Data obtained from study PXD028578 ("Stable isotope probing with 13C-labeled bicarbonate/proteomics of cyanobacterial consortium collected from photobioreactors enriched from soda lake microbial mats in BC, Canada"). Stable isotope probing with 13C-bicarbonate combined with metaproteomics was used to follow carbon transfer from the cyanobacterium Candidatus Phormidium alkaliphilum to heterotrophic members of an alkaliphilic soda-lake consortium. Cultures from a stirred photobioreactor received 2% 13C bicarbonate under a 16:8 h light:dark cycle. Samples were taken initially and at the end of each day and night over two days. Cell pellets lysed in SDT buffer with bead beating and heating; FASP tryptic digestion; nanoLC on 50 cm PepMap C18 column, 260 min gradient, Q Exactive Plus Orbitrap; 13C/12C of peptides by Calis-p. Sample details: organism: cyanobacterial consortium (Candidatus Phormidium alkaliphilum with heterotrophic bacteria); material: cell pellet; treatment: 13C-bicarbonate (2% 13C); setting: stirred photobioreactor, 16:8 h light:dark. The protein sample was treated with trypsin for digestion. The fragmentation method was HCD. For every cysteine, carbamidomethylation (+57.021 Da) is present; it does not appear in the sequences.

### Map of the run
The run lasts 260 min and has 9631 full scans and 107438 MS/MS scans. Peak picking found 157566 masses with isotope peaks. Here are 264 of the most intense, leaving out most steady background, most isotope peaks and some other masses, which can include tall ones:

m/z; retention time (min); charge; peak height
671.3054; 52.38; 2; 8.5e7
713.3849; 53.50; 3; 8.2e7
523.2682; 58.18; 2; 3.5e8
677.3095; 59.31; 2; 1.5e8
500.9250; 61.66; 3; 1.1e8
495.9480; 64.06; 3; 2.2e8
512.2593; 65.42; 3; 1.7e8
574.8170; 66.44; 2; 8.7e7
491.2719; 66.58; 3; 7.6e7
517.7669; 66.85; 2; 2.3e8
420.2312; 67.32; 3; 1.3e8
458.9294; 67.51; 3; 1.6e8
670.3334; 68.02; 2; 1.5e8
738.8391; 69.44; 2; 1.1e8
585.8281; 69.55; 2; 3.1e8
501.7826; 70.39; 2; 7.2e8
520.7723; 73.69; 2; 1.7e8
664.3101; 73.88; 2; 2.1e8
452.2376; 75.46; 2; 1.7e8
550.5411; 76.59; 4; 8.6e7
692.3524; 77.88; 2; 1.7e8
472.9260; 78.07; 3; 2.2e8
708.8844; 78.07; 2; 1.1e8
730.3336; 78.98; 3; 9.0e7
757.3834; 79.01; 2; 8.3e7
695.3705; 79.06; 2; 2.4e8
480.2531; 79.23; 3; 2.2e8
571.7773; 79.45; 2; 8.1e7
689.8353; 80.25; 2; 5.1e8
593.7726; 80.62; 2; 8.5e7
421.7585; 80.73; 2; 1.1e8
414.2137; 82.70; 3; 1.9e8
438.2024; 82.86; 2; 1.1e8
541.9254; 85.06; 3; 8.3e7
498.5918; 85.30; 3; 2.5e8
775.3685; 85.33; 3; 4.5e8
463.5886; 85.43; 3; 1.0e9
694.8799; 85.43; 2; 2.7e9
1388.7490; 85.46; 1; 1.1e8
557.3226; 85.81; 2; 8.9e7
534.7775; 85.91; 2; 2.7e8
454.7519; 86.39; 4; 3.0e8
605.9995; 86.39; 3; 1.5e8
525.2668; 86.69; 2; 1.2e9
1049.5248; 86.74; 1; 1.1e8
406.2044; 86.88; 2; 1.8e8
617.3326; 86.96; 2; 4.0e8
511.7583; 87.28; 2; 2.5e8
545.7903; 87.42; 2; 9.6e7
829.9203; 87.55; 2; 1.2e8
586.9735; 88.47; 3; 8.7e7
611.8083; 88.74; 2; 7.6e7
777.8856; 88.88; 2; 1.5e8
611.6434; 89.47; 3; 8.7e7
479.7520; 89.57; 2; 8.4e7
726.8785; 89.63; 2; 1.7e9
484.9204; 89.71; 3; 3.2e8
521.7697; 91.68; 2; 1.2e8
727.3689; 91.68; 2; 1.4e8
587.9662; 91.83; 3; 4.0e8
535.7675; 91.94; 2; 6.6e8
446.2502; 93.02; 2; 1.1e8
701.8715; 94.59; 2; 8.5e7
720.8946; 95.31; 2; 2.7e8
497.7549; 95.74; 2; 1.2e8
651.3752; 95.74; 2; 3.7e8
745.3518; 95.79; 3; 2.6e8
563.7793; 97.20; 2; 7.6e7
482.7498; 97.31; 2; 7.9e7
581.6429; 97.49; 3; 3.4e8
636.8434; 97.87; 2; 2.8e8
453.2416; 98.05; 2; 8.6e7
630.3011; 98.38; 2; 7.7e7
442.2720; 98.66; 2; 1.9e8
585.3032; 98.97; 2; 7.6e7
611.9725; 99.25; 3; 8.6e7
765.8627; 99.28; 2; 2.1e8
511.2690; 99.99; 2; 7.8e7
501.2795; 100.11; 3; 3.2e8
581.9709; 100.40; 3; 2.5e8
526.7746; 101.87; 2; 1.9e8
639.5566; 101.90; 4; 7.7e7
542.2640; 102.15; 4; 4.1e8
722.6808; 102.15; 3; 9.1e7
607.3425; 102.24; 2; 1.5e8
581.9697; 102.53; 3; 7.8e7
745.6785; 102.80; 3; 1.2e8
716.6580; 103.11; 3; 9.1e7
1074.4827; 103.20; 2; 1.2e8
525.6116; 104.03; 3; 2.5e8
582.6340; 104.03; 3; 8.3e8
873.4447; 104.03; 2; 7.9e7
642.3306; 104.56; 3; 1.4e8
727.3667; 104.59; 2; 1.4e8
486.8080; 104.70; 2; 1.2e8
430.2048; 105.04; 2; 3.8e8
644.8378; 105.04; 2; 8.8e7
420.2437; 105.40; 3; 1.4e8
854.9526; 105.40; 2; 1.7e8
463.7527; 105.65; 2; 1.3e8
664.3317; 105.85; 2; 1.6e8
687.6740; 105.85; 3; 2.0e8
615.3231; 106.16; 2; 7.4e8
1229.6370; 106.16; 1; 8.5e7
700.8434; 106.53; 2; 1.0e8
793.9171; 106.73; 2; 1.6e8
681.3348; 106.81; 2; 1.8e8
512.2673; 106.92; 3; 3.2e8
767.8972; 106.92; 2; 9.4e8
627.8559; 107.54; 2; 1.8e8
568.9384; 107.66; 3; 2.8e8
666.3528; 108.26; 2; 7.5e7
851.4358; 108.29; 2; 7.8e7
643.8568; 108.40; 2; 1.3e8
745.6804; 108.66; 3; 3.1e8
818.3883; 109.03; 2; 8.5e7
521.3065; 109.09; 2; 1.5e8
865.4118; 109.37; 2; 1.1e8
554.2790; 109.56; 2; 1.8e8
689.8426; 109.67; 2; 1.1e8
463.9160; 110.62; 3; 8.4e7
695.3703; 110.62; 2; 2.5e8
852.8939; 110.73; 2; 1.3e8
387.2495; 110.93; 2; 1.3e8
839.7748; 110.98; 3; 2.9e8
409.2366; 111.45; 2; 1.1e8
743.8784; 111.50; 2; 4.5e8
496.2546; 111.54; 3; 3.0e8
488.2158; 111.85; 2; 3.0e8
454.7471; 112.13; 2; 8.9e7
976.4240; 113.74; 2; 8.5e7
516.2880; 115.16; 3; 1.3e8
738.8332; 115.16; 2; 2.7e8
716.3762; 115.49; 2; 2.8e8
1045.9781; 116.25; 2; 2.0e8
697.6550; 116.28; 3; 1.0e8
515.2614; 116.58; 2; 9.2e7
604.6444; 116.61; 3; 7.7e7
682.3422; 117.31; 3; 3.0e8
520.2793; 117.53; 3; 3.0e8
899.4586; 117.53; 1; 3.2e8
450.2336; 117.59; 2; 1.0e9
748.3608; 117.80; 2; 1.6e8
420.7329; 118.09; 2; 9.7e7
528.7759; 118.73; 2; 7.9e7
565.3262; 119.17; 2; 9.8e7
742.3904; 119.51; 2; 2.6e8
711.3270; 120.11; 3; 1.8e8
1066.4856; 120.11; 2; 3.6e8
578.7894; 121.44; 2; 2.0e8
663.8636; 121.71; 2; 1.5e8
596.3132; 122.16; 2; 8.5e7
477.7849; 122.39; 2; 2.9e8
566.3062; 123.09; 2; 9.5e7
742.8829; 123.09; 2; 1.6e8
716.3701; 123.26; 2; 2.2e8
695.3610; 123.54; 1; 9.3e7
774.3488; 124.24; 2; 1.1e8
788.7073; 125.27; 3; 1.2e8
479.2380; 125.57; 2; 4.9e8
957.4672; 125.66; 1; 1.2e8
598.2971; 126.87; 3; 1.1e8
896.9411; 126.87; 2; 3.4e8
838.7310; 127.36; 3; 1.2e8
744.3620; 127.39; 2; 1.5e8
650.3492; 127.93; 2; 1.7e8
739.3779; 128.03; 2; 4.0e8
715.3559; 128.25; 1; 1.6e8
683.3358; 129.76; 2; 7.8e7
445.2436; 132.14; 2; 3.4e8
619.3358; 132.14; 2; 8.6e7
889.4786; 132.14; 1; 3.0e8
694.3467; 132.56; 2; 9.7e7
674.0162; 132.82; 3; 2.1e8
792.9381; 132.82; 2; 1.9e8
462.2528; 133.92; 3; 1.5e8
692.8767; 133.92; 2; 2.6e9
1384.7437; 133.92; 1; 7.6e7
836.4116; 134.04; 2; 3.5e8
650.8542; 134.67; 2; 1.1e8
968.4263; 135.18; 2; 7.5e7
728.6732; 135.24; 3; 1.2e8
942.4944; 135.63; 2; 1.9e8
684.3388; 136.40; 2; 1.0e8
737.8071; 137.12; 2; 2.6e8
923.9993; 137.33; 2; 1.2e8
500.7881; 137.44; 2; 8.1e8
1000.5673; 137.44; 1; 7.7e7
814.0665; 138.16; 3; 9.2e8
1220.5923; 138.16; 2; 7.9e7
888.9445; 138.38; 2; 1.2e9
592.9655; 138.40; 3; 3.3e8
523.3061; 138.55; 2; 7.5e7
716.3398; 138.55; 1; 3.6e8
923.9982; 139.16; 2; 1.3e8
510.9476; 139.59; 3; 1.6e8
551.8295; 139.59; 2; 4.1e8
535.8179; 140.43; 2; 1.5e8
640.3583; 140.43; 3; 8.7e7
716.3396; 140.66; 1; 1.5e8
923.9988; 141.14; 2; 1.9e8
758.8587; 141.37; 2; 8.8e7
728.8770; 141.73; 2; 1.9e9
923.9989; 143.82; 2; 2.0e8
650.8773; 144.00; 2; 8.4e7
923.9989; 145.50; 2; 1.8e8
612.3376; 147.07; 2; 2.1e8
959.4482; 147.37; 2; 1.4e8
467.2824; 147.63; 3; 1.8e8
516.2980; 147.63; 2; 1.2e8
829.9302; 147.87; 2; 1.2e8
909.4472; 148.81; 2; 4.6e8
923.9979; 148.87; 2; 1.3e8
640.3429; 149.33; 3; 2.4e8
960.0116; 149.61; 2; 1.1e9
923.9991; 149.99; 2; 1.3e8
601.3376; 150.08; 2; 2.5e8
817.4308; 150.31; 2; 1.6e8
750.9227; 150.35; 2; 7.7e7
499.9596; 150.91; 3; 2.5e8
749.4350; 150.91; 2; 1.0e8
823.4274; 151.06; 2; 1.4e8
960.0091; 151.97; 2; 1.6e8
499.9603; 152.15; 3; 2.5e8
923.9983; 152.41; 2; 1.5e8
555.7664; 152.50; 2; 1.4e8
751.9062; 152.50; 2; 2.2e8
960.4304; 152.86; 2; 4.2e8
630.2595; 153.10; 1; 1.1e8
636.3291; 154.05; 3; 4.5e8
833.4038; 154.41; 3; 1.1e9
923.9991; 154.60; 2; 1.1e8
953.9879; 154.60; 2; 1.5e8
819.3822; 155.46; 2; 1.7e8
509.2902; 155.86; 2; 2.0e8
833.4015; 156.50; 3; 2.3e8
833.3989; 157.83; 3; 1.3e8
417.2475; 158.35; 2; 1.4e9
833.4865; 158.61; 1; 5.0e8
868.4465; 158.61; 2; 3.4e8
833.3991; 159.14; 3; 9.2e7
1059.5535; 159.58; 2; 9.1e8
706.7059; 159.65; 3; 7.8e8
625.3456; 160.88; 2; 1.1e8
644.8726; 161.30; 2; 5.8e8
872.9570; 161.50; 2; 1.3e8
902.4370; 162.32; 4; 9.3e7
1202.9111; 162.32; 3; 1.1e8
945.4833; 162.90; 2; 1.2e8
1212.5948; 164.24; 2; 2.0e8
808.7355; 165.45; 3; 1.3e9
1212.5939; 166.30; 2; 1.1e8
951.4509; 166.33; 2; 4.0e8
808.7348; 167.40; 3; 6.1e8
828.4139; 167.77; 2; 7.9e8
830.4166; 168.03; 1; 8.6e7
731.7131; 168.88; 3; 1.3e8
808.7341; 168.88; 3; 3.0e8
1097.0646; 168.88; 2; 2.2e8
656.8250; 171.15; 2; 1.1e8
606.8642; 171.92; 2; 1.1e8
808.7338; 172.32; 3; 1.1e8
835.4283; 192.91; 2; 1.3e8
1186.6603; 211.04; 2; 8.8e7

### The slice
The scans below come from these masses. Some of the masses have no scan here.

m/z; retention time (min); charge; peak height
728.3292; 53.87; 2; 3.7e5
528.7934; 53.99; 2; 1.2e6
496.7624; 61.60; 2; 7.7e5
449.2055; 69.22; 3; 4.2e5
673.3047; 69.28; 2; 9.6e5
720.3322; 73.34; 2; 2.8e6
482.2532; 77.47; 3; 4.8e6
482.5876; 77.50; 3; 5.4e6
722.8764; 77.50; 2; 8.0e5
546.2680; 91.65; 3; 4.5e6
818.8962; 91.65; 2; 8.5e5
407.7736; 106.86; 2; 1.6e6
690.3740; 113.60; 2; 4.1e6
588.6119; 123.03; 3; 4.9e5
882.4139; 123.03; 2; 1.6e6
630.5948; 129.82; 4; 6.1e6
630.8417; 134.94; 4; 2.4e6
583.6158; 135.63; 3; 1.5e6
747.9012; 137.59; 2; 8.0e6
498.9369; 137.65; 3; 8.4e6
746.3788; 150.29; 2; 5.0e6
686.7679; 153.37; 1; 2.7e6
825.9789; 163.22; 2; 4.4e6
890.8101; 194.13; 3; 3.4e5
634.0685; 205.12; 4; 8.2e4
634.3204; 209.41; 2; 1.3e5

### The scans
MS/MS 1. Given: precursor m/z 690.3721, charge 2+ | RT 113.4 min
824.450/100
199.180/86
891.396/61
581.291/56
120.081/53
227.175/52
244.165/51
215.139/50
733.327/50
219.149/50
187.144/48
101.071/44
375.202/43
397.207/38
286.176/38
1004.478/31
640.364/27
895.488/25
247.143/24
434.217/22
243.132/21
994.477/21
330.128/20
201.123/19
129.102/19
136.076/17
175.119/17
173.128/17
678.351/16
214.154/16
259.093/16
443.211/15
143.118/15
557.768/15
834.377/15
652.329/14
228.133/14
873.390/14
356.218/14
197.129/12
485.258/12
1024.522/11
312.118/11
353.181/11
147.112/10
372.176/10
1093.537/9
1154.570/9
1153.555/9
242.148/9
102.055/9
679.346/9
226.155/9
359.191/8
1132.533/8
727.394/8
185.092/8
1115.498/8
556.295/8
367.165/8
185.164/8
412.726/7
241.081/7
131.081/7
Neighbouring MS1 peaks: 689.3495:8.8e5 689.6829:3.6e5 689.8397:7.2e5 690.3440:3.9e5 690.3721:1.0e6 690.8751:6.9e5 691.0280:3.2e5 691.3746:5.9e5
Annotation:
- 824.450: y8
- 199.180: a2
- 581.291: internal PSPALD
- 227.175: b2
- 244.165: y2
- 397.207: internal PALD
- 640.364: y6
- 895.488: y9
- 330.128: internal EEA
- 129.102: y1-H2O
- 443.211: internal LEEA
- 356.218: b3
- 485.258: b4
- 1024.522: y10
- 312.118: internal EEA-H2O
- 353.181: internal APSP
- 147.112: y1
- 372.176: internal LEE
- 1153.555: y11
- 102.055: Imm-E
- 226.155: y2-H2O
- 359.191: y3
- 727.394: y7
- 556.295: b5
- 412.726: y8^2
Candidates, best first: {"LLEEAPSPALDPK": "99%"}

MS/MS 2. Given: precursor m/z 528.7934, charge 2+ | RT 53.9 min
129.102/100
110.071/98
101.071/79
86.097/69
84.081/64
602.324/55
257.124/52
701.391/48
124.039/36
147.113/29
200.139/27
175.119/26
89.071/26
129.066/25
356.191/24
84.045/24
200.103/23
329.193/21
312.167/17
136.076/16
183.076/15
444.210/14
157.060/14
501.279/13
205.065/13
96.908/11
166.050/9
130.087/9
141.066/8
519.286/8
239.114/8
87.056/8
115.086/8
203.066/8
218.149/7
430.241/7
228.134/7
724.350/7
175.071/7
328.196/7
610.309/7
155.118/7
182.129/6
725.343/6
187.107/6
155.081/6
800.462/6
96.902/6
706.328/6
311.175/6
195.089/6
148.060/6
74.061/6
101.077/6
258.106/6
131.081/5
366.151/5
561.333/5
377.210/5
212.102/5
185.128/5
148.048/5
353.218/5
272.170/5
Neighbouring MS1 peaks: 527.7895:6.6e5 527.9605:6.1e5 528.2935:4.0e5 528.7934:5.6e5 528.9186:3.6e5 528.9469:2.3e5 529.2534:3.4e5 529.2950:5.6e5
Annotation:
- 101.071: a2
- 602.324: y6
- 257.124: b3
- 701.391: y7
- 175.119: y1
- 129.066: b2
- 356.191: b4
- 84.045: Imm-Q-NH3
- 329.193: y3
- 312.167: y3-NH3
- 501.279: y5
- 239.114: b3-H2O
- 430.241: y4
- 328.196: a4
- 800.462: y8
- 74.061: Imm-T
Candidates, best first: {"GAQVVTATPGR": "99%"}

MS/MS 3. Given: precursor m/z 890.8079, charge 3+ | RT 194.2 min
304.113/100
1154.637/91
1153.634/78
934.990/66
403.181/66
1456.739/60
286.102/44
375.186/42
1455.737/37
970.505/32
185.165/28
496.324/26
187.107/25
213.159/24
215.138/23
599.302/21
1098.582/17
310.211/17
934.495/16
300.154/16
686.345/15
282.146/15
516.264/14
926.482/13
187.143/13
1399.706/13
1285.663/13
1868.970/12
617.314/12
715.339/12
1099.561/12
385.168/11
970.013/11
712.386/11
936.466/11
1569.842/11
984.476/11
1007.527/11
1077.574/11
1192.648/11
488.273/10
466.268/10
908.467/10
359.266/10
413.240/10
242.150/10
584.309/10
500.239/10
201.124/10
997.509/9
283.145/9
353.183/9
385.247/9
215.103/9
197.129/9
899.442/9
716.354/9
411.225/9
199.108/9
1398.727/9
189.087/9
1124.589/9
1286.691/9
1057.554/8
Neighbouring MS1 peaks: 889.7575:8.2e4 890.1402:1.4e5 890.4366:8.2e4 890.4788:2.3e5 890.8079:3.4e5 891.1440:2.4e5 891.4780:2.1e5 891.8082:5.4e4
Annotation:
- 304.113: b3
- 1154.637: y10
- 934.990: y17^2
- 403.181: b4
- 1456.739: y13
- 286.102: b3-H2O
- 375.186: a4
- 970.505: y18^2
- 185.165: internal VI-CO
- 496.324: y4
- 187.107: internal DV-CO
- 213.159: internal VI
- 215.138: internal IT
- 599.302: b6-H2O
- 300.154: internal PTT
- 282.146: internal PTT-H2O
- 516.264: b5
- 926.482: y17-NH3^2
- 187.143: internal IT-CO
- 1399.706: y12
- 1285.663: y11
- 1868.970: y17
- 617.314: b6
- 385.168: b4-H2O
- 712.386: b7-H2O
- 1077.574: y20^2
- 488.273: a5
- 359.266: y3
- 413.240: internal PTTI
- 584.309: internal PTTIGN
- 215.103: internal DV
- 197.129: internal IT-H2O
- 199.108: internal PT
- 189.087: b2
- 1057.554: y9
Candidates, best first: {"STDVITLAPTTIGNMPAQ(deam)DFVHLVK as its M+1 isotope": "60%", "STDVITLAPTTIGN(deam)MPAQDFVHLVK as its M+1 isotope": "20%", "STDVITLAPTTIGNMPAQDFVHLVK as its M+2 isotope": "10%"}

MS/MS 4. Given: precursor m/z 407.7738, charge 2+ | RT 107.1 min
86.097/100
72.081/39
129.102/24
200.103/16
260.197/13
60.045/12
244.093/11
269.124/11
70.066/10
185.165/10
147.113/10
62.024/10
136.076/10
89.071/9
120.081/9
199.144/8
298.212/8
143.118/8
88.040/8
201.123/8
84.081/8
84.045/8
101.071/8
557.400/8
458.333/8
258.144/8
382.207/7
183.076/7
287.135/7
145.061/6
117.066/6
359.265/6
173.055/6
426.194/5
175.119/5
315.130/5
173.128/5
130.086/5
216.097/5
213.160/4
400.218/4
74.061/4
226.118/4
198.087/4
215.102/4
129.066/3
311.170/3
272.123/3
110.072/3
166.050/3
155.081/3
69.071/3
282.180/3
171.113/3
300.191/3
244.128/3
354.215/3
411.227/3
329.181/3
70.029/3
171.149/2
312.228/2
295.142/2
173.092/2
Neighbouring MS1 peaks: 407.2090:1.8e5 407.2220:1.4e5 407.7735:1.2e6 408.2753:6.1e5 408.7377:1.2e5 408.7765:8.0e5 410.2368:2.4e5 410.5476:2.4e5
Annotation:
- 86.097: Imm-L/I
- 72.081: Imm-V
- 129.102: y1-H2O
- 260.197: y2
- 60.045: a1
- 185.165: internal IV-CO
- 147.113: y1
- 199.144: internal VV
- 298.212: internal VVV
- 143.118: internal GI-CO
- 84.081: Imm-K-NH3
- 557.400: y5
- 458.333: y4
- 258.144: b3
- 145.061: b2
- 117.066: a2
- 359.265: y3
- 130.086: y1-NH3
- 213.160: internal IV
- 171.113: internal GI
- 171.149: internal VV-CO
- 312.228: internal IVV
Candidates, best first: {"SGIVVVLK": "99%"}

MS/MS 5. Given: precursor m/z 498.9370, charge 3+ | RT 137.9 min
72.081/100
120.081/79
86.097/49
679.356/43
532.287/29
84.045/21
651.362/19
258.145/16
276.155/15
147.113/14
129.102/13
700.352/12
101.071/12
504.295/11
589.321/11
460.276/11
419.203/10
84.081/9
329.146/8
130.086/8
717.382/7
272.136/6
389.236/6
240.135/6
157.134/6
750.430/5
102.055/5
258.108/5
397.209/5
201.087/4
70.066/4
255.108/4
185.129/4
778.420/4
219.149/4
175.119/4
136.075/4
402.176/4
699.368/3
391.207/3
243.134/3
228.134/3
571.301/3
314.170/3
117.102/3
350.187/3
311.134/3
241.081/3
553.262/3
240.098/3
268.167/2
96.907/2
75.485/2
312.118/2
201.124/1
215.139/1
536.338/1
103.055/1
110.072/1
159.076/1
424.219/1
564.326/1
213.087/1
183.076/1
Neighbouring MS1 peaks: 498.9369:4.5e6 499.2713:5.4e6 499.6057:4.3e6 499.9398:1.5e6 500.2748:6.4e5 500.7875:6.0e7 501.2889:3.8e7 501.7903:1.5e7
Annotation:
- 72.081: Imm-V
- 120.081: Imm-F
- 86.097: Imm-L/I
- 679.356: b5
- 532.287: b4
- 84.045: Imm-E-H2O
- 651.362: a5
- 258.145: y2-H2O
- 276.155: y2
- 147.113: y1
- 129.102: y1-H2O
- 700.352: y6-NH3
- 101.071: Imm-Q
- 504.295: a4
- 589.321: y5
- 460.276: y4
- 419.203: b3
- 84.081: Imm-K-NH3
- 329.146: internal QEA
- 130.086: y1-NH3
- 717.382: y6
- 272.136: b2
- 389.236: y3
- 157.134: internal AI-CO
- 750.430: a6
- 102.055: Imm-E
- 258.108: internal QE
- 201.087: internal EA
- 255.108: b2-NH3
- 185.129: internal AI
- 778.420: b6
- 402.176: b3-NH3
- 699.368: y6-H2O
- 391.207: a3
- 243.134: internal IE
- 228.134: internal VQ
- 314.170: internal EAI
- 350.187: y6-H2O^2
- 311.134: internal QEA-H2O
- 240.098: internal QE-H2O
- 215.139: internal IE-CO
- 564.326: internal RFLF
- 183.076: internal EA-H2O
Candidates, best first: {"DRFLFVQEAIEK": "99%"}

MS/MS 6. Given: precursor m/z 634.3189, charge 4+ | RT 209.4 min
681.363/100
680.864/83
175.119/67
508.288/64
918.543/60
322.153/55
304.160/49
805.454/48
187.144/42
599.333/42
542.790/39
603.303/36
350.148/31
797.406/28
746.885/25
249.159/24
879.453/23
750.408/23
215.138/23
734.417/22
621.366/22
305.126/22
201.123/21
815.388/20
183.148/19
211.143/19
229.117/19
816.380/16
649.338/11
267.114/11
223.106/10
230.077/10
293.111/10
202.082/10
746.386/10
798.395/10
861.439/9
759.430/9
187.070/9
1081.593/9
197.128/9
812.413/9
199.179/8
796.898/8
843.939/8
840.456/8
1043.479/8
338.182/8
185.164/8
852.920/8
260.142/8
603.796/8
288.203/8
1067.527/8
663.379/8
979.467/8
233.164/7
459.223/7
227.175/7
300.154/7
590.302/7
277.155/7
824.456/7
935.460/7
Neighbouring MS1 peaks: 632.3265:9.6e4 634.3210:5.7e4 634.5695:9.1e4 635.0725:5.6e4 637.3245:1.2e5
Annotation:
- 681.363: y11^2 13C
- 680.864: y11^2
- 175.119: y1
- 304.160: y2
- 599.333: y10^2
- 542.790: y9^2
- 603.303: y5
- 797.406: y13^2 13C
- 746.885: y12^2 13C
- 815.388: y7
- 649.338: b5
- 746.386: y12^2
- 861.439: y14^2
- 796.898: y13^2
- 852.920: y14-NH3^2
- 260.142: b2
- 300.154: internal IGE
Candidates, best first: {"MKEFIYETMYILRPDIGEER as its M+1 isotope": "99%"}

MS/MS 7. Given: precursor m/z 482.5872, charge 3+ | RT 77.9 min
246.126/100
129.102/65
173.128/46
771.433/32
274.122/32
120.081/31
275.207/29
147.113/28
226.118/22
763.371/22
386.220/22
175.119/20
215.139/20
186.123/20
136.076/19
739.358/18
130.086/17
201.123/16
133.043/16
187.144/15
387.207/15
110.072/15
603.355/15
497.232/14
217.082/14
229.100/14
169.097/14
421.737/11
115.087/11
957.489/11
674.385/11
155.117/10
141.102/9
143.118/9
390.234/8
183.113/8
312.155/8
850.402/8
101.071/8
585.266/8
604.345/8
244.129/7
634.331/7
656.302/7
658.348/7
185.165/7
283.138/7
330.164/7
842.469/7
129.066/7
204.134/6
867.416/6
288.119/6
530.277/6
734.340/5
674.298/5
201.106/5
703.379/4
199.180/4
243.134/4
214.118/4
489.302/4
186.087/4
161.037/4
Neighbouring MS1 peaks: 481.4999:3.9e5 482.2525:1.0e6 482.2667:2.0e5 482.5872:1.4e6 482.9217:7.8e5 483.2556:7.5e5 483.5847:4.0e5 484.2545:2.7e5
Annotation:
- 246.126: a2
- 129.102: y1-H2O
- 771.433: y7
- 274.122: b2
- 275.207: y2
- 147.113: y1
- 386.220: y7^2
- 130.086: y1-NH3
- 133.043: a1
- 387.207: b3
- 497.232: internal PANVD
- 421.737: y8^2
- 957.489: y9
- 674.385: y6
- 390.234: y3
- 312.155: internal LTD-H2O
- 585.266: b5-H2O
- 656.302: b6-H2O
- 283.138: internal PAN
- 330.164: internal LTD
- 842.469: y8
- 288.119: internal TDA
- 489.302: y4
Candidates, best first: {"CLLTDAPANVDKK as its M+1 isotope": "99%"}

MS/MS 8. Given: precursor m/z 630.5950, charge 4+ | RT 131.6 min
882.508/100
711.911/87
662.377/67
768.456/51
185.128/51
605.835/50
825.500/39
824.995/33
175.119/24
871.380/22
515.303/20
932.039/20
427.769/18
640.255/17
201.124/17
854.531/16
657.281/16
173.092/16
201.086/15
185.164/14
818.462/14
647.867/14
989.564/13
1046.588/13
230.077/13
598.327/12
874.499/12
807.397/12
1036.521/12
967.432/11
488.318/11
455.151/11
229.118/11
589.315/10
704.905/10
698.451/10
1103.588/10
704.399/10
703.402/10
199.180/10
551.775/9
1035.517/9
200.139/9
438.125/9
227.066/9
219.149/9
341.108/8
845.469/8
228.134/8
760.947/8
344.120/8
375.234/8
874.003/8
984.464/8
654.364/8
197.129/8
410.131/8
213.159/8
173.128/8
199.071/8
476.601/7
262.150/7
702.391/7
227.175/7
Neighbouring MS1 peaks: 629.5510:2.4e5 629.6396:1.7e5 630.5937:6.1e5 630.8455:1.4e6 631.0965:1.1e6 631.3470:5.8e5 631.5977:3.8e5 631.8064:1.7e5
Annotation:
- 882.508: y16^2
- 711.911: y13^2
- 662.377: y12^2
- 768.456: y14^2
- 185.128: b2
- 605.835: y11^2
- 825.500: y15^2 13C
- 824.995: y15^2
- 871.380: b8
- 932.039: y17^2
- 427.769: y7^2
- 640.255: b6-NH3
- 201.124: y2-NH3
- 854.531: y7
- 657.281: b6
- 173.092: internal AE-CO
- 201.086: internal AE
- 185.164: internal LV-CO
- 230.077: internal DN
- 874.499: y16-NH3^2 13C
- 967.432: b9-NH3
- 229.118: internal DL
- 703.402: y13-NH3^2
- 199.180: internal LL-CO
- 200.139: y2-H2O
- 228.134: internal NI
- 344.120: internal DNN
- 874.003: y16-NH3^2
- 984.464: b9
- 213.159: internal LV
- 227.175: internal LL
Candidates, best first: {"LAEDNNVDLLVLGSPDRRPNIAK": "90%"}

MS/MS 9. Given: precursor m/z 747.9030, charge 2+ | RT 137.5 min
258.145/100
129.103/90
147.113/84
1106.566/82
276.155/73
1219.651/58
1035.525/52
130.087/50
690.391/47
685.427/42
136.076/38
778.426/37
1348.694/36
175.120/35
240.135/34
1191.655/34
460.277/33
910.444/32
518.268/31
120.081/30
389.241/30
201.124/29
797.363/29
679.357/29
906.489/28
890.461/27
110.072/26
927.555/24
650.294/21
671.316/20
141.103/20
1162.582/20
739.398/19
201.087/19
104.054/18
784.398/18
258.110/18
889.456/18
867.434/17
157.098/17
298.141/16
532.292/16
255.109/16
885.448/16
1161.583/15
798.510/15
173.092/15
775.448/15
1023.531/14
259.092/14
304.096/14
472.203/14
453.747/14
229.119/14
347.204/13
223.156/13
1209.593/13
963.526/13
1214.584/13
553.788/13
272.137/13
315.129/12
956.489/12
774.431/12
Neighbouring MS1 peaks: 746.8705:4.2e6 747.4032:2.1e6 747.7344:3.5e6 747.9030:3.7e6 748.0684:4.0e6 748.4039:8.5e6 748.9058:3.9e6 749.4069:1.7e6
The same neutral mass as scan 5, at another charge and at about the same time. The peaks in common include that scan's b2, b4, b5, b6, y1, y2, y3 and y4.
Annotation:
- 258.145: y2-H2O
- 129.103: y1-H2O
- 147.113: y1
- 1106.566: b9
- 276.155: y2
- 1219.651: b10
- 1035.525: b8
- 130.087: y1-NH3
- 690.391: y11^2
- 778.426: b6
- 1348.694: b11
- 1191.655: a10
- 460.277: y4
- 518.268: b8^2
- 120.081: Imm-F
- 389.241: y3
- 679.357: b5
- 906.489: b7
- 739.398: prec-NH3^2
- 201.087: internal EA
- 258.110: internal QE
- 889.456: b7-NH3
- 532.292: b4
- 255.109: b2-NH3
- 173.092: internal EA-CO
- 453.747: b7^2
- 963.526: y8
- 553.788: b9^2
- 272.137: b2
Candidates, best first: {"DRFLFVQEAIEK": "99%"}

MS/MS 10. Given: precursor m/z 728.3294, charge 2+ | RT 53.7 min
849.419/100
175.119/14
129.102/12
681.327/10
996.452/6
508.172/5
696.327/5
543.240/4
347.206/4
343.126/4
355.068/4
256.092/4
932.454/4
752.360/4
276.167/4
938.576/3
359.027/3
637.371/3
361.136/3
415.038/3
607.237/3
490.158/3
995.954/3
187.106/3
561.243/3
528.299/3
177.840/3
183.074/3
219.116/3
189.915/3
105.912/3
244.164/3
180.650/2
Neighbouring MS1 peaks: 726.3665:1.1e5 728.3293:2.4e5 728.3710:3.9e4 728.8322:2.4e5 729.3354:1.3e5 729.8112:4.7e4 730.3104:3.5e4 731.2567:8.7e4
Annotation:
- 849.419: y8
- 175.119: y1
- 681.327: y6
- 996.452: y9
- 696.327: prec-CH4SO^2
- 543.240: b6-CH4SO
- 347.206: y3
- 932.454: y9-CH4SO
- 752.360: y7
- 276.167: y2
- 361.136: internal SDSA
- 607.237: b6
- 187.106: b2
Candidates, best first: {"VSDSAM(ox)PAGNYATR": "99%"}

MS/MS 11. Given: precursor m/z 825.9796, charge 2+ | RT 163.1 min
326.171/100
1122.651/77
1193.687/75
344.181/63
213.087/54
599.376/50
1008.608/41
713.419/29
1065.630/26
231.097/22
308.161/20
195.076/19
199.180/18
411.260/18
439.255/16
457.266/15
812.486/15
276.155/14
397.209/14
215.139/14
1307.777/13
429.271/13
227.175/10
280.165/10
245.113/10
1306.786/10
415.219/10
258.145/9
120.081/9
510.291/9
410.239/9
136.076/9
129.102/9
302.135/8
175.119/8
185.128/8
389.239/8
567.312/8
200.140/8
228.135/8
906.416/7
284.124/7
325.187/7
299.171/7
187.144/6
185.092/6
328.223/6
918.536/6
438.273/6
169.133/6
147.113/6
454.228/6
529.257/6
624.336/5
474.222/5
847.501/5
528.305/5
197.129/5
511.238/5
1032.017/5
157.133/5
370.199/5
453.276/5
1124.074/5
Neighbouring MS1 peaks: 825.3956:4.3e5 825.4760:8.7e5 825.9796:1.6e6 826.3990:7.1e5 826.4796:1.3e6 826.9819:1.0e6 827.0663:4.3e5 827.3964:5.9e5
Annotation:
- 326.171: b3-H2O
- 1122.651: y11
- 1193.687: y12
- 344.181: b3
- 213.087: b2-H2O
- 599.376: y5
- 1008.608: y9
- 713.419: y6
- 1065.630: y10
- 231.097: b2
- 199.180: internal LI-CO
- 439.255: b4-H2O
- 457.266: b4
- 812.486: y7
- 276.155: y2
- 215.139: internal TL
- 429.271: a4
- 227.175: internal LI
- 258.145: y2-H2O
- 510.291: b5-H2O
- 410.239: internal PVVN
- 129.102: y1-H2O
- 185.128: internal IA
- 389.239: y3
- 567.312: b6-H2O
- 325.187: internal NPL
- 299.171: internal IAGG
- 187.144: internal TL-CO
- 328.223: internal TLI
- 438.273: internal NPLL
- 169.133: internal PV-CO
- 147.113: y1
- 624.336: b7-H2O
- 528.305: b5
- 197.129: internal PV
- 157.133: internal IA-CO
Candidates, best first: {"ETLIAGGPVVNPLLEK as its M+1 isotope": "99%"}

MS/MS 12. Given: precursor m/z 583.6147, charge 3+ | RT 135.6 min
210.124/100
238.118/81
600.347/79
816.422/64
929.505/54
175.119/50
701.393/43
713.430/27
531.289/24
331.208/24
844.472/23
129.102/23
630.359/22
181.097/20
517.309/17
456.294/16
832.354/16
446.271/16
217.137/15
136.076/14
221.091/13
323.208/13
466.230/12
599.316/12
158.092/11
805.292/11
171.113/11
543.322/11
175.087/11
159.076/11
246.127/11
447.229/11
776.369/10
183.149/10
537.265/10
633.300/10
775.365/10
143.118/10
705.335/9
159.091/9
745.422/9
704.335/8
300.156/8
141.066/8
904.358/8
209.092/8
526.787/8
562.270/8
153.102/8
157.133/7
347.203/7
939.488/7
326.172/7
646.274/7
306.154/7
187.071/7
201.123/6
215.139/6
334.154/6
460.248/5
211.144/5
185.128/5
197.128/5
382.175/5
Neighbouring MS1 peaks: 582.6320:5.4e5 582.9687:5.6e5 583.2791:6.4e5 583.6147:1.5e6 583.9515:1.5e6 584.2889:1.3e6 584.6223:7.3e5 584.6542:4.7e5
Annotation:
- 600.347: y6
- 175.119: y1
- 713.430: y7
- 844.472: y8
- 456.294: y4
- 158.092: y1-NH3
- 805.292: b8
- 543.322: y5
- 246.127: a2
- 904.358: b9
Candidates, best first: {"CIACGADGVMIGSPIAR as its M+1 isotope": "90%"}

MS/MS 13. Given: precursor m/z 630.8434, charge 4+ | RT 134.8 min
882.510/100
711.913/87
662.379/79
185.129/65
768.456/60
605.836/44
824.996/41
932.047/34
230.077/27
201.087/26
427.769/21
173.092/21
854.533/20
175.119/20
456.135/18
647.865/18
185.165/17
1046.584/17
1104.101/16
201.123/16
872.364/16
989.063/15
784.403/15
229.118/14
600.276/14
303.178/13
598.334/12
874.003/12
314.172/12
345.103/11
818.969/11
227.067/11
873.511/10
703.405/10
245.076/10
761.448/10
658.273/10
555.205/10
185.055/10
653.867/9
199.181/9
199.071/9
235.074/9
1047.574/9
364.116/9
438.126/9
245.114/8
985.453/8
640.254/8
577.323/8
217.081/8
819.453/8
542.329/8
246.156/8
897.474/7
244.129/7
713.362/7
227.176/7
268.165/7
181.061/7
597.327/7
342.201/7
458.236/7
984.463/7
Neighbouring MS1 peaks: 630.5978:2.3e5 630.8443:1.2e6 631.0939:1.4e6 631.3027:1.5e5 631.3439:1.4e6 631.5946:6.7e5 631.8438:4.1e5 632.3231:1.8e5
Against scan 8, this peptide measures about 0.99 Da heavier. Shared peaks include scan 8's y7^2, y11^2, y12^2, y13^2, y14^2, y15^2, y16^2 and y17^2. Shifted by that mass: scan 8's b6 to 658.273, b8 to 872.364, b9 to 985.453.
Annotation:
- 882.510: y16^2
- 711.913: y13^2
- 662.379: y12^2
- 185.129: b2
- 768.456: y14^2
- 605.836: y11^2
- 824.996: y15^2
- 932.047: y17^2
- 230.077: internal N(deam)N
- 201.087: internal AE
- 427.769: y7^2
- 173.092: internal AE-CO
- 854.533: y7
- 1046.584: y19^2
- 1104.101: y20^2
- 201.123: y2-NH3
- 872.364: b8
- 989.063: y18^2
- 229.118: internal DL
- 874.003: y16-NH3^2
- 314.172: b3
- 345.103: internal DN(deam)N
- 227.067: internal ED-H2O
- 873.511: y16-H2O^2
- 703.405: y13-NH3^2
- 245.076: internal ED
- 658.273: b6
- 653.867: y12-NH3^2
- 199.181: internal LL-CO
- 985.453: b9
- 640.254: b6-H2O
- 577.323: y10^2
- 217.081: internal ED-CO
- 542.329: y5
- 227.176: internal LL
- 597.327: y11-NH3^2
- 342.201: internal DLL
Candidates, best first: {"LAEDN(deam)NVDLLVLGSPDRRPNIAK": "85%", "LAEDNN(deam)VDLLVLGSPDRRPNIAK": "10%"}

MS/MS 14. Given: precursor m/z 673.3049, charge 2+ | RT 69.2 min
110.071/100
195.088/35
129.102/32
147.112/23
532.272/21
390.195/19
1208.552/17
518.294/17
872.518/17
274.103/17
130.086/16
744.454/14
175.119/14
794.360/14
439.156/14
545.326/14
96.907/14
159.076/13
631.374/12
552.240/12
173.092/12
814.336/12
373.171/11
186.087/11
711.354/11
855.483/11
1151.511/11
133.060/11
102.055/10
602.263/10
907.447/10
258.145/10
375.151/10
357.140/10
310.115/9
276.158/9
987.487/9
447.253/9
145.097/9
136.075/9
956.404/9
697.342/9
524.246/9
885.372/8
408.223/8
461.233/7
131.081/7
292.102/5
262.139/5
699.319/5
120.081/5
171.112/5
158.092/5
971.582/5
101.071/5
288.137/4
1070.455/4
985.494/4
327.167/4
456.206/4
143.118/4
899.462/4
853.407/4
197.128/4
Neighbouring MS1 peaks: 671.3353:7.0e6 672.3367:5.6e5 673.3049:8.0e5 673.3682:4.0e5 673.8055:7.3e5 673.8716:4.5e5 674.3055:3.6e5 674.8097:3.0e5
Annotation:
- 110.071: Imm-H
- 195.088: b2
- 129.102: y1-H2O
- 147.112: y1
- 532.272: y5
- 390.195: y3
- 1208.552: y11
- 130.086: y1-NH3
- 794.360: y7
- 439.156: b4
- 552.240: b5
- 814.336: b7
- 373.171: y3-NH3
- 186.087: internal AN
- 1151.511: y10
- 102.055: Imm-E
- 907.447: y8
- 258.145: y2-H2O
- 310.115: b3
- 276.158: y2
- 956.404: b9
- 524.246: a5
- 885.372: b8
- 461.233: y4
- 292.102: b3-H2O
- 699.319: b6
- 120.081: Imm-F
- 158.092: internal AN-CO
- 1070.455: b10
Candidates, best first: {"HGDEIFDAANEK": "99%"}

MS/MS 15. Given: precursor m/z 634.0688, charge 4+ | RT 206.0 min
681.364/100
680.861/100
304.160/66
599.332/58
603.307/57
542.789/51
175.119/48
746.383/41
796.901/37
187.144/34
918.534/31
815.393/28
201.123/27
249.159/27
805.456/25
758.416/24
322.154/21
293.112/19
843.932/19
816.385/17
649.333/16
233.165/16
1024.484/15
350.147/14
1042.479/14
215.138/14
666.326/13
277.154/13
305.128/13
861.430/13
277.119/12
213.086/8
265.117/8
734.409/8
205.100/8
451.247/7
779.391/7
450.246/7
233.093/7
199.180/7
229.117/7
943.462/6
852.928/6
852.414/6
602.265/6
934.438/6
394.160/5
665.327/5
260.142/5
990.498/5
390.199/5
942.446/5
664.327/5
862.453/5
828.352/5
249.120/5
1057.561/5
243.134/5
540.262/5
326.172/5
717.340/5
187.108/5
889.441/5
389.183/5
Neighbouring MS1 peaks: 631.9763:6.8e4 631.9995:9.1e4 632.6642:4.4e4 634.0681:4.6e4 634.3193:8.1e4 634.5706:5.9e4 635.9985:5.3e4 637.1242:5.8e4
Annotation:
- 681.364: y11^2 13C
- 680.861: y11^2
- 304.160: y2
- 599.332: y10^2
- 603.307: y5
- 542.789: y9^2
- 175.119: y1
- 746.383: y12^2
- 796.901: y13^2
- 815.393: y7
- 201.123: internal DI-CO
- 249.159: internal IY-CO
- 293.112: internal YE
- 649.333: b5
- 1024.484: b8-H2O
- 1042.479: b8
- 277.154: internal IY
- 861.430: y14^2
- 277.119: internal EF
- 213.086: internal PD
- 265.117: internal YE-CO
- 205.100: internal TM-CO
- 233.093: internal TM
- 229.117: internal DI
- 852.414: y14-H2O^2
- 934.438: y15-NH3^2
- 394.160: internal YET
- 260.142: b2
- 990.498: y16-H2O^2
- 390.199: internal EFI
- 249.120: internal EF-CO
- 326.172: internal PDI
- 389.183: b3
Candidates, best first: {"MKEFIYETMYILRPDIGEER": "99%"}

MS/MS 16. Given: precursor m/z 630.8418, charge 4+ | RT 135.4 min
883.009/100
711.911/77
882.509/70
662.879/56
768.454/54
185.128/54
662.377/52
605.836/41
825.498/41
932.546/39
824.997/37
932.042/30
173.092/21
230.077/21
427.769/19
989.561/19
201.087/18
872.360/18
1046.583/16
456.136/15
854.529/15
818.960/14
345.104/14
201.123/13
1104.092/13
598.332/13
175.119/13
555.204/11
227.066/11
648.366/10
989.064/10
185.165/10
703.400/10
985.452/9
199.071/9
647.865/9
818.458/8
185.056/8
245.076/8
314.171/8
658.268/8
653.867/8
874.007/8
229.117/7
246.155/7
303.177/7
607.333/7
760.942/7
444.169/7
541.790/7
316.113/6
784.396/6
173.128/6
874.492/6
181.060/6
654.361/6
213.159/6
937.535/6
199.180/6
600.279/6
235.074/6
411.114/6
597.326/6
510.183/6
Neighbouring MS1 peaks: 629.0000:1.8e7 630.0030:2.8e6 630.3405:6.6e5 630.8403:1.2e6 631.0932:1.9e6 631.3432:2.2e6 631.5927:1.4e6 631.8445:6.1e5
Same precursor as scan 13. A modification may sit on another residue here, which would move the fragments between the two sites. The peaks in common include that scan's y12^2, y13^2, y14^2, y15^2, y16^2, y17^2, y19^2 and y20^2.
Annotation:
- 883.009: y16^2 13C
- 711.911: y13^2
- 882.509: y16^2
- 662.879: y12^2 13C
- 768.454: y14^2
- 185.128: b2
- 662.377: y12^2
- 605.836: y11^2
- 825.498: y15^2 13C
- 932.546: y17^2 13C
- 824.997: y15^2
- 932.042: y17^2
- 173.092: internal AE-CO
- 230.077: internal DN
- 427.769: y7^2
- 989.561: y18^2
- 201.087: internal AE
- 872.360: b8
- 1046.583: y19^2
- 854.529: y7
- 345.104: internal DNN(deam)
- 201.123: y2-NH3
- 1104.092: y20^2
- 227.066: internal ED-H2O
- 185.165: internal LV-CO
- 703.400: y13-NH3^2
- 985.452: b9
- 245.076: internal ED
- 314.171: b3
- 658.268: b6
- 653.867: y12-NH3^2
- 229.117: internal DL
- 444.169: internal DNN(deam)V
- 316.113: internal AED
- 213.159: internal LV
- 597.326: y11-NH3^2
Candidates, best first: {"LAEDNN(deam)VDLLVLGSPDRRPNIAK": "60%", "LAEDN(deam)NVDLLVLGSPDRRPNIAK": "40%"}

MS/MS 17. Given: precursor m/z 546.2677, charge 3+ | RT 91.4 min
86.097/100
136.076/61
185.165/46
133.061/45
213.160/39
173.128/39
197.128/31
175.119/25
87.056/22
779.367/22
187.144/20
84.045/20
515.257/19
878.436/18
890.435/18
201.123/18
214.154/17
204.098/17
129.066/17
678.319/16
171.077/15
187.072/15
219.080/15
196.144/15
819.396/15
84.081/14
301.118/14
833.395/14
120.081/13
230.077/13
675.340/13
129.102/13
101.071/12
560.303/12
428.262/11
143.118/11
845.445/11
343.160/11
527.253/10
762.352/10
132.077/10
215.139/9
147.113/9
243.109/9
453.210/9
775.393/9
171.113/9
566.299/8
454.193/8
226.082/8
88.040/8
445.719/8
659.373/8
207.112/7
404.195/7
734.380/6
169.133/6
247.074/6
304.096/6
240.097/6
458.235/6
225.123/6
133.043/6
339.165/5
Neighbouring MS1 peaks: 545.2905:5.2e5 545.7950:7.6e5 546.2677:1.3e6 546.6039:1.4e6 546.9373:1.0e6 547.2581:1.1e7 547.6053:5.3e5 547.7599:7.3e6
Annotation:
- 86.097: Imm-L/I
- 136.076: Imm-Y
- 87.056: Imm-N
- 84.045: Imm-Q-NH3
- 890.435: y7
- 214.154: a2
- 819.396: y6
- 84.081: Imm-K-NH3
- 129.102: y1-H2O
- 101.071: a1
- 560.303: y4
- 343.160: internal IND
- 527.253: y8^2
- 147.113: y1
- 453.210: b4-H2O
- 566.299: b5-H2O
- 454.193: b4-NH3
- 88.040: Imm-D
- 445.719: y7^2
- 659.373: y5
- 404.195: y3
- 225.123: b2-NH3
- 133.043: Imm-C(cam)
- 339.165: b3-NH3
Candidates, best first: {"QINDLYACVRPCK": "99%"}

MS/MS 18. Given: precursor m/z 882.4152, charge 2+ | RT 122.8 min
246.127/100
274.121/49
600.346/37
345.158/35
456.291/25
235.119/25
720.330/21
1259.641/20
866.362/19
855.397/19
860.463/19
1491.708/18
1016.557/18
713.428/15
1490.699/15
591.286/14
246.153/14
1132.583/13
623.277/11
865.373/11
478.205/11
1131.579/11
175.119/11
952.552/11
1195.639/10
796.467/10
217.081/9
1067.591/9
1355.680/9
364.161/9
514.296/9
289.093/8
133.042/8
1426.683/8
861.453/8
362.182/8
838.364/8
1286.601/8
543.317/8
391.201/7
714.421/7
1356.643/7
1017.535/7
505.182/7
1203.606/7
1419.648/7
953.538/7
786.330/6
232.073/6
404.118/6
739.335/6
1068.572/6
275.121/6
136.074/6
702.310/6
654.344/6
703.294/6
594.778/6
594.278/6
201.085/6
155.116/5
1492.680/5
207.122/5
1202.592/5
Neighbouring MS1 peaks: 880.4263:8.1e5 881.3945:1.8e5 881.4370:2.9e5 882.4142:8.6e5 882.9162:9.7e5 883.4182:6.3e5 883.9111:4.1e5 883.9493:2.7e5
Annotation:
- 246.127: a2
- 274.121: b2
- 600.346: y6
- 345.158: b3
- 456.291: y4
- 1259.641: y13
- 860.463: y8
- 1491.708: y15 13C
- 1016.557: y10
- 713.428: y7
- 1490.699: y15
- 246.153: y2
- 1132.583: y11 13C
- 1131.579: y11
- 175.119: y1
- 952.552: y10-CH4SO
- 1195.639: y13-CH4SO
- 796.467: y8-CH4SO
- 289.093: internal ACG
- 133.042: a1
- 543.317: y5
- 505.182: b4
- 1419.648: y14
- 232.073: internal AC
Candidates, best first: {"CIACGADGVM(ox)IGSPIAR": "99%"}

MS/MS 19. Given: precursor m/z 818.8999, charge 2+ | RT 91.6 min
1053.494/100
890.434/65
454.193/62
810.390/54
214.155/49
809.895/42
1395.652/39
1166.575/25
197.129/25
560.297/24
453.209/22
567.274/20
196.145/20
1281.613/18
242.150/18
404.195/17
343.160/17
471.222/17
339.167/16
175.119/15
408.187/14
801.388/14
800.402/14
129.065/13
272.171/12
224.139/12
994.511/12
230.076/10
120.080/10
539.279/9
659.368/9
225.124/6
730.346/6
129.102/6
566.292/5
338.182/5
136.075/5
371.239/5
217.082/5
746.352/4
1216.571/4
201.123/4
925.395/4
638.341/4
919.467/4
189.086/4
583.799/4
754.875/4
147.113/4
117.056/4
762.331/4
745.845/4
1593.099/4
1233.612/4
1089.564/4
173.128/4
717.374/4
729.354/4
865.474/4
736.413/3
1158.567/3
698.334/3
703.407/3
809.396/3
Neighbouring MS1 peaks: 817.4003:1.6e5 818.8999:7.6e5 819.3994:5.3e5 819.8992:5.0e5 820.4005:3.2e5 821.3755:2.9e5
Same neutral mass as scan 17, at another charge and at about the same time. Shared peaks include scan 17's y1, y3, y4, y5 and y7.
Annotation:
- 1053.494: y8
- 890.434: y7
- 454.193: b4-NH3
- 810.390: prec-NH3^2
- 214.155: a2
- 809.895: prec-H2O^2
- 1395.652: y11
- 1166.575: y9
- 560.297: y4
- 453.209: b4-H2O
- 567.274: b5-NH3
- 1281.613: y10
- 242.150: b2
- 404.195: y3
- 343.160: internal IND
- 471.222: b4
- 339.167: b3-NH3
- 801.388: b7-NH3
- 800.402: b7-H2O
- 224.139: b2-H2O
- 230.076: internal ND
- 659.368: y5
- 225.124: b2-NH3
- 730.346: b6-NH3
- 129.102: y1-H2O
- 566.292: b5-H2O
- 338.182: b3-H2O
- 136.075: Imm-Y
- 746.352: y12-NH3^2
- 1216.571: b10-NH3
- 583.799: y9^2
- 754.875: y12^2
- 147.113: y1
- 745.845: b12^2
- 1233.612: b10
- 729.354: b6-H2O
- 698.334: y11^2
Candidates, best first: {"QINDLYACVRPCK": "99%"}

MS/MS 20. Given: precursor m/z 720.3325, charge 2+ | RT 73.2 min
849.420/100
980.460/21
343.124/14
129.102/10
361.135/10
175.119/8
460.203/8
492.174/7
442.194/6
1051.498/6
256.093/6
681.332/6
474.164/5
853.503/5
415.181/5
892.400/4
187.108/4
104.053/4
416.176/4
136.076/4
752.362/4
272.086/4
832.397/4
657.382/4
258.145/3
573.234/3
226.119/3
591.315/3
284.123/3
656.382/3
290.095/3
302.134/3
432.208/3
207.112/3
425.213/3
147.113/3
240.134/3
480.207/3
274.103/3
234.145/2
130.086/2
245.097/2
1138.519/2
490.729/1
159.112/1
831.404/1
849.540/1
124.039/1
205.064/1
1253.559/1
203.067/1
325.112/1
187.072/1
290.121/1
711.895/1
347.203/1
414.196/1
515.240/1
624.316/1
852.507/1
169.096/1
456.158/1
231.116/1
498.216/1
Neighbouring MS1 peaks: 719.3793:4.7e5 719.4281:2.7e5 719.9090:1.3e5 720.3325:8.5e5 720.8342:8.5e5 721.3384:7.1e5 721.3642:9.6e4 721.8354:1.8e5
Compared with scan 10, this peptide measures about 15.99 Da lighter. The peaks in common include scan 10's b2, y1, y3, y6, y7 and y8. Shifted by that mass: scan 10's y9 to 980.460.
Annotation:
- 849.420: y8
- 980.460: y9
- 361.135: internal SDSA
- 175.119: y1
- 460.203: b5
- 442.194: b5-H2O
- 1051.498: y10
- 256.093: internal DSA-H2O
- 681.332: y6
- 187.108: b2
- 104.053: Imm-M
- 136.076: Imm-Y
- 752.362: y7
- 832.397: y8-NH3
- 573.234: b6-H2O
- 226.119: internal PAG
- 284.123: b3-H2O
- 302.134: b3
- 432.208: a5
- 425.213: y8^2
- 274.103: internal DSA
- 1138.519: y11
- 490.729: y9^2
- 159.112: a2
- 831.404: y8-H2O
- 1253.559: y12
- 203.067: internal SD
- 347.203: y3
- 169.096: b2-H2O
Candidates, best first: {"VSDSAMPAGNYATR": "99%"}

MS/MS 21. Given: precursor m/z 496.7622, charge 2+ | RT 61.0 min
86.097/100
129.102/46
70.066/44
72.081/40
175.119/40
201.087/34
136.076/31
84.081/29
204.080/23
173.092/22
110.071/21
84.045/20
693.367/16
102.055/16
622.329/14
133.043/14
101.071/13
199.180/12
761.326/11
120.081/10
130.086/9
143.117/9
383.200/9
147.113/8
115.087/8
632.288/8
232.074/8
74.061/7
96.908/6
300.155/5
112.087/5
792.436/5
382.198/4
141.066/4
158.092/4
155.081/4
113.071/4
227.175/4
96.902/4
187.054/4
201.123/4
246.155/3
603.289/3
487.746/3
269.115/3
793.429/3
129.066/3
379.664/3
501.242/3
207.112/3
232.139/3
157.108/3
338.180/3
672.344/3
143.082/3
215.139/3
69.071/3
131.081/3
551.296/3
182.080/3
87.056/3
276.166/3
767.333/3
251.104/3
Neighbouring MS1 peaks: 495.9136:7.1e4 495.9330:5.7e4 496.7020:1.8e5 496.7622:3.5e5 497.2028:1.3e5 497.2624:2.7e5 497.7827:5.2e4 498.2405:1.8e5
Annotation:
- 129.102: y1-H2O
- 72.081: Imm-V
- 201.087: b2
- 84.081: Imm-K-NH3
- 173.092: a2
- 84.045: Imm-E-H2O
- 693.367: y6
- 102.055: a1
- 622.329: y5
- 130.086: y1-NH3
- 147.113: y1
- 74.061: Imm-T
- 300.155: b3
- 112.087: Imm-R-NH3
- 792.436: y7
- 338.180: y6-H2O^2
Candidates, best first: {"EAVATRAM(ox)K": "98%"}

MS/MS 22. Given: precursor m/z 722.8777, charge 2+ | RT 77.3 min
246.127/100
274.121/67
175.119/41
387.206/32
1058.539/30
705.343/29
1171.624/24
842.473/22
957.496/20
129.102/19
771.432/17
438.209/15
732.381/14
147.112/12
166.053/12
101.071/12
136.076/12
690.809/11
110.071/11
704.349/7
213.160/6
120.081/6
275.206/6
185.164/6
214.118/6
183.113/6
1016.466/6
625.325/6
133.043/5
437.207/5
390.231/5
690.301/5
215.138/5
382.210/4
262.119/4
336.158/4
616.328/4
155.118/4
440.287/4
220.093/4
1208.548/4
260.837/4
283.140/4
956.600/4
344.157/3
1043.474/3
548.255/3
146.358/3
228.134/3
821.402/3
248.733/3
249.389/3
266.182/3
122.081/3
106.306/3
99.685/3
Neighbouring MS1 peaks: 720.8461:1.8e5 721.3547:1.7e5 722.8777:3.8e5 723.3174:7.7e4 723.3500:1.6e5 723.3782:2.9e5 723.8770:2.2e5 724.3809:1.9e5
Annotation:
- 246.127: a2
- 274.121: b2
- 387.206: b3
- 1058.539: y10
- 1171.624: y11
- 842.473: y8
- 957.496: y9
- 129.102: y1-H2O
- 771.432: y7
- 147.112: y1
- 275.206: y2
- 214.118: internal NV
- 625.325: internal PANVDK
- 133.043: a1
- 390.231: y3
- 215.138: internal LT
- 382.210: internal PANV
- 283.140: internal PAN
Candidates, best first: {"CLLTDAPANVDKK": "99%"}

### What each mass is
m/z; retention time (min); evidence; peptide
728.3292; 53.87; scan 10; VSDSAM(ox)PAGNYATR
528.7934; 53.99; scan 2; GAQVVTATPGR
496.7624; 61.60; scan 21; EAVATRAM(ox)K
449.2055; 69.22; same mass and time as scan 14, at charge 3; HGDEIFDAANEK
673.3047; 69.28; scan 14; HGDEIFDAANEK
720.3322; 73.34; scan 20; VSDSAMPAGNYATR
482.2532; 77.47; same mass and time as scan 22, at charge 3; CLLTDAPANVDKK
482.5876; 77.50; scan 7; CLLTDAPANVDKK as its M+1 isotope
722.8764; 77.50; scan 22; CLLTDAPANVDKK
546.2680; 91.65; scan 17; QINDLYACVRPCK
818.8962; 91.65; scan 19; QINDLYACVRPCK
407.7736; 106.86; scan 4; SGIVVVLK
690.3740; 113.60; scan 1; LLEEAPSPALDPK
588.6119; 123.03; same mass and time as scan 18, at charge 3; CIACGADGVM(ox)IGSPIAR
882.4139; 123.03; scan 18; CIACGADGVM(ox)IGSPIAR
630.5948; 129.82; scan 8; LAEDNNVDLLVLGSPDRRPNIAK
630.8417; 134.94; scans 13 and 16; LAEDN(deam)NVDLLVLGSPDRRPNIAK (site uncertain)
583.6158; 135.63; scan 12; CIACGADGVMIGSPIAR as its M+1 isotope
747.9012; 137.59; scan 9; DRFLFVQEAIEK
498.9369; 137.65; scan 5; DRFLFVQEAIEK
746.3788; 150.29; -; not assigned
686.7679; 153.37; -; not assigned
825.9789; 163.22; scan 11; ETLIAGGPVVNPLLEK as its M+1 isotope
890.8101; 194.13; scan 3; STDVITLAPTTIGNMPAQ(deam)DFVHLVK as its M+1 isotope (uncertain)
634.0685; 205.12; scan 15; MKEFIYETMYILRPDIGEER
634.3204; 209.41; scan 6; MKEFIYETMYILRPDIGEER as its M+1 isotope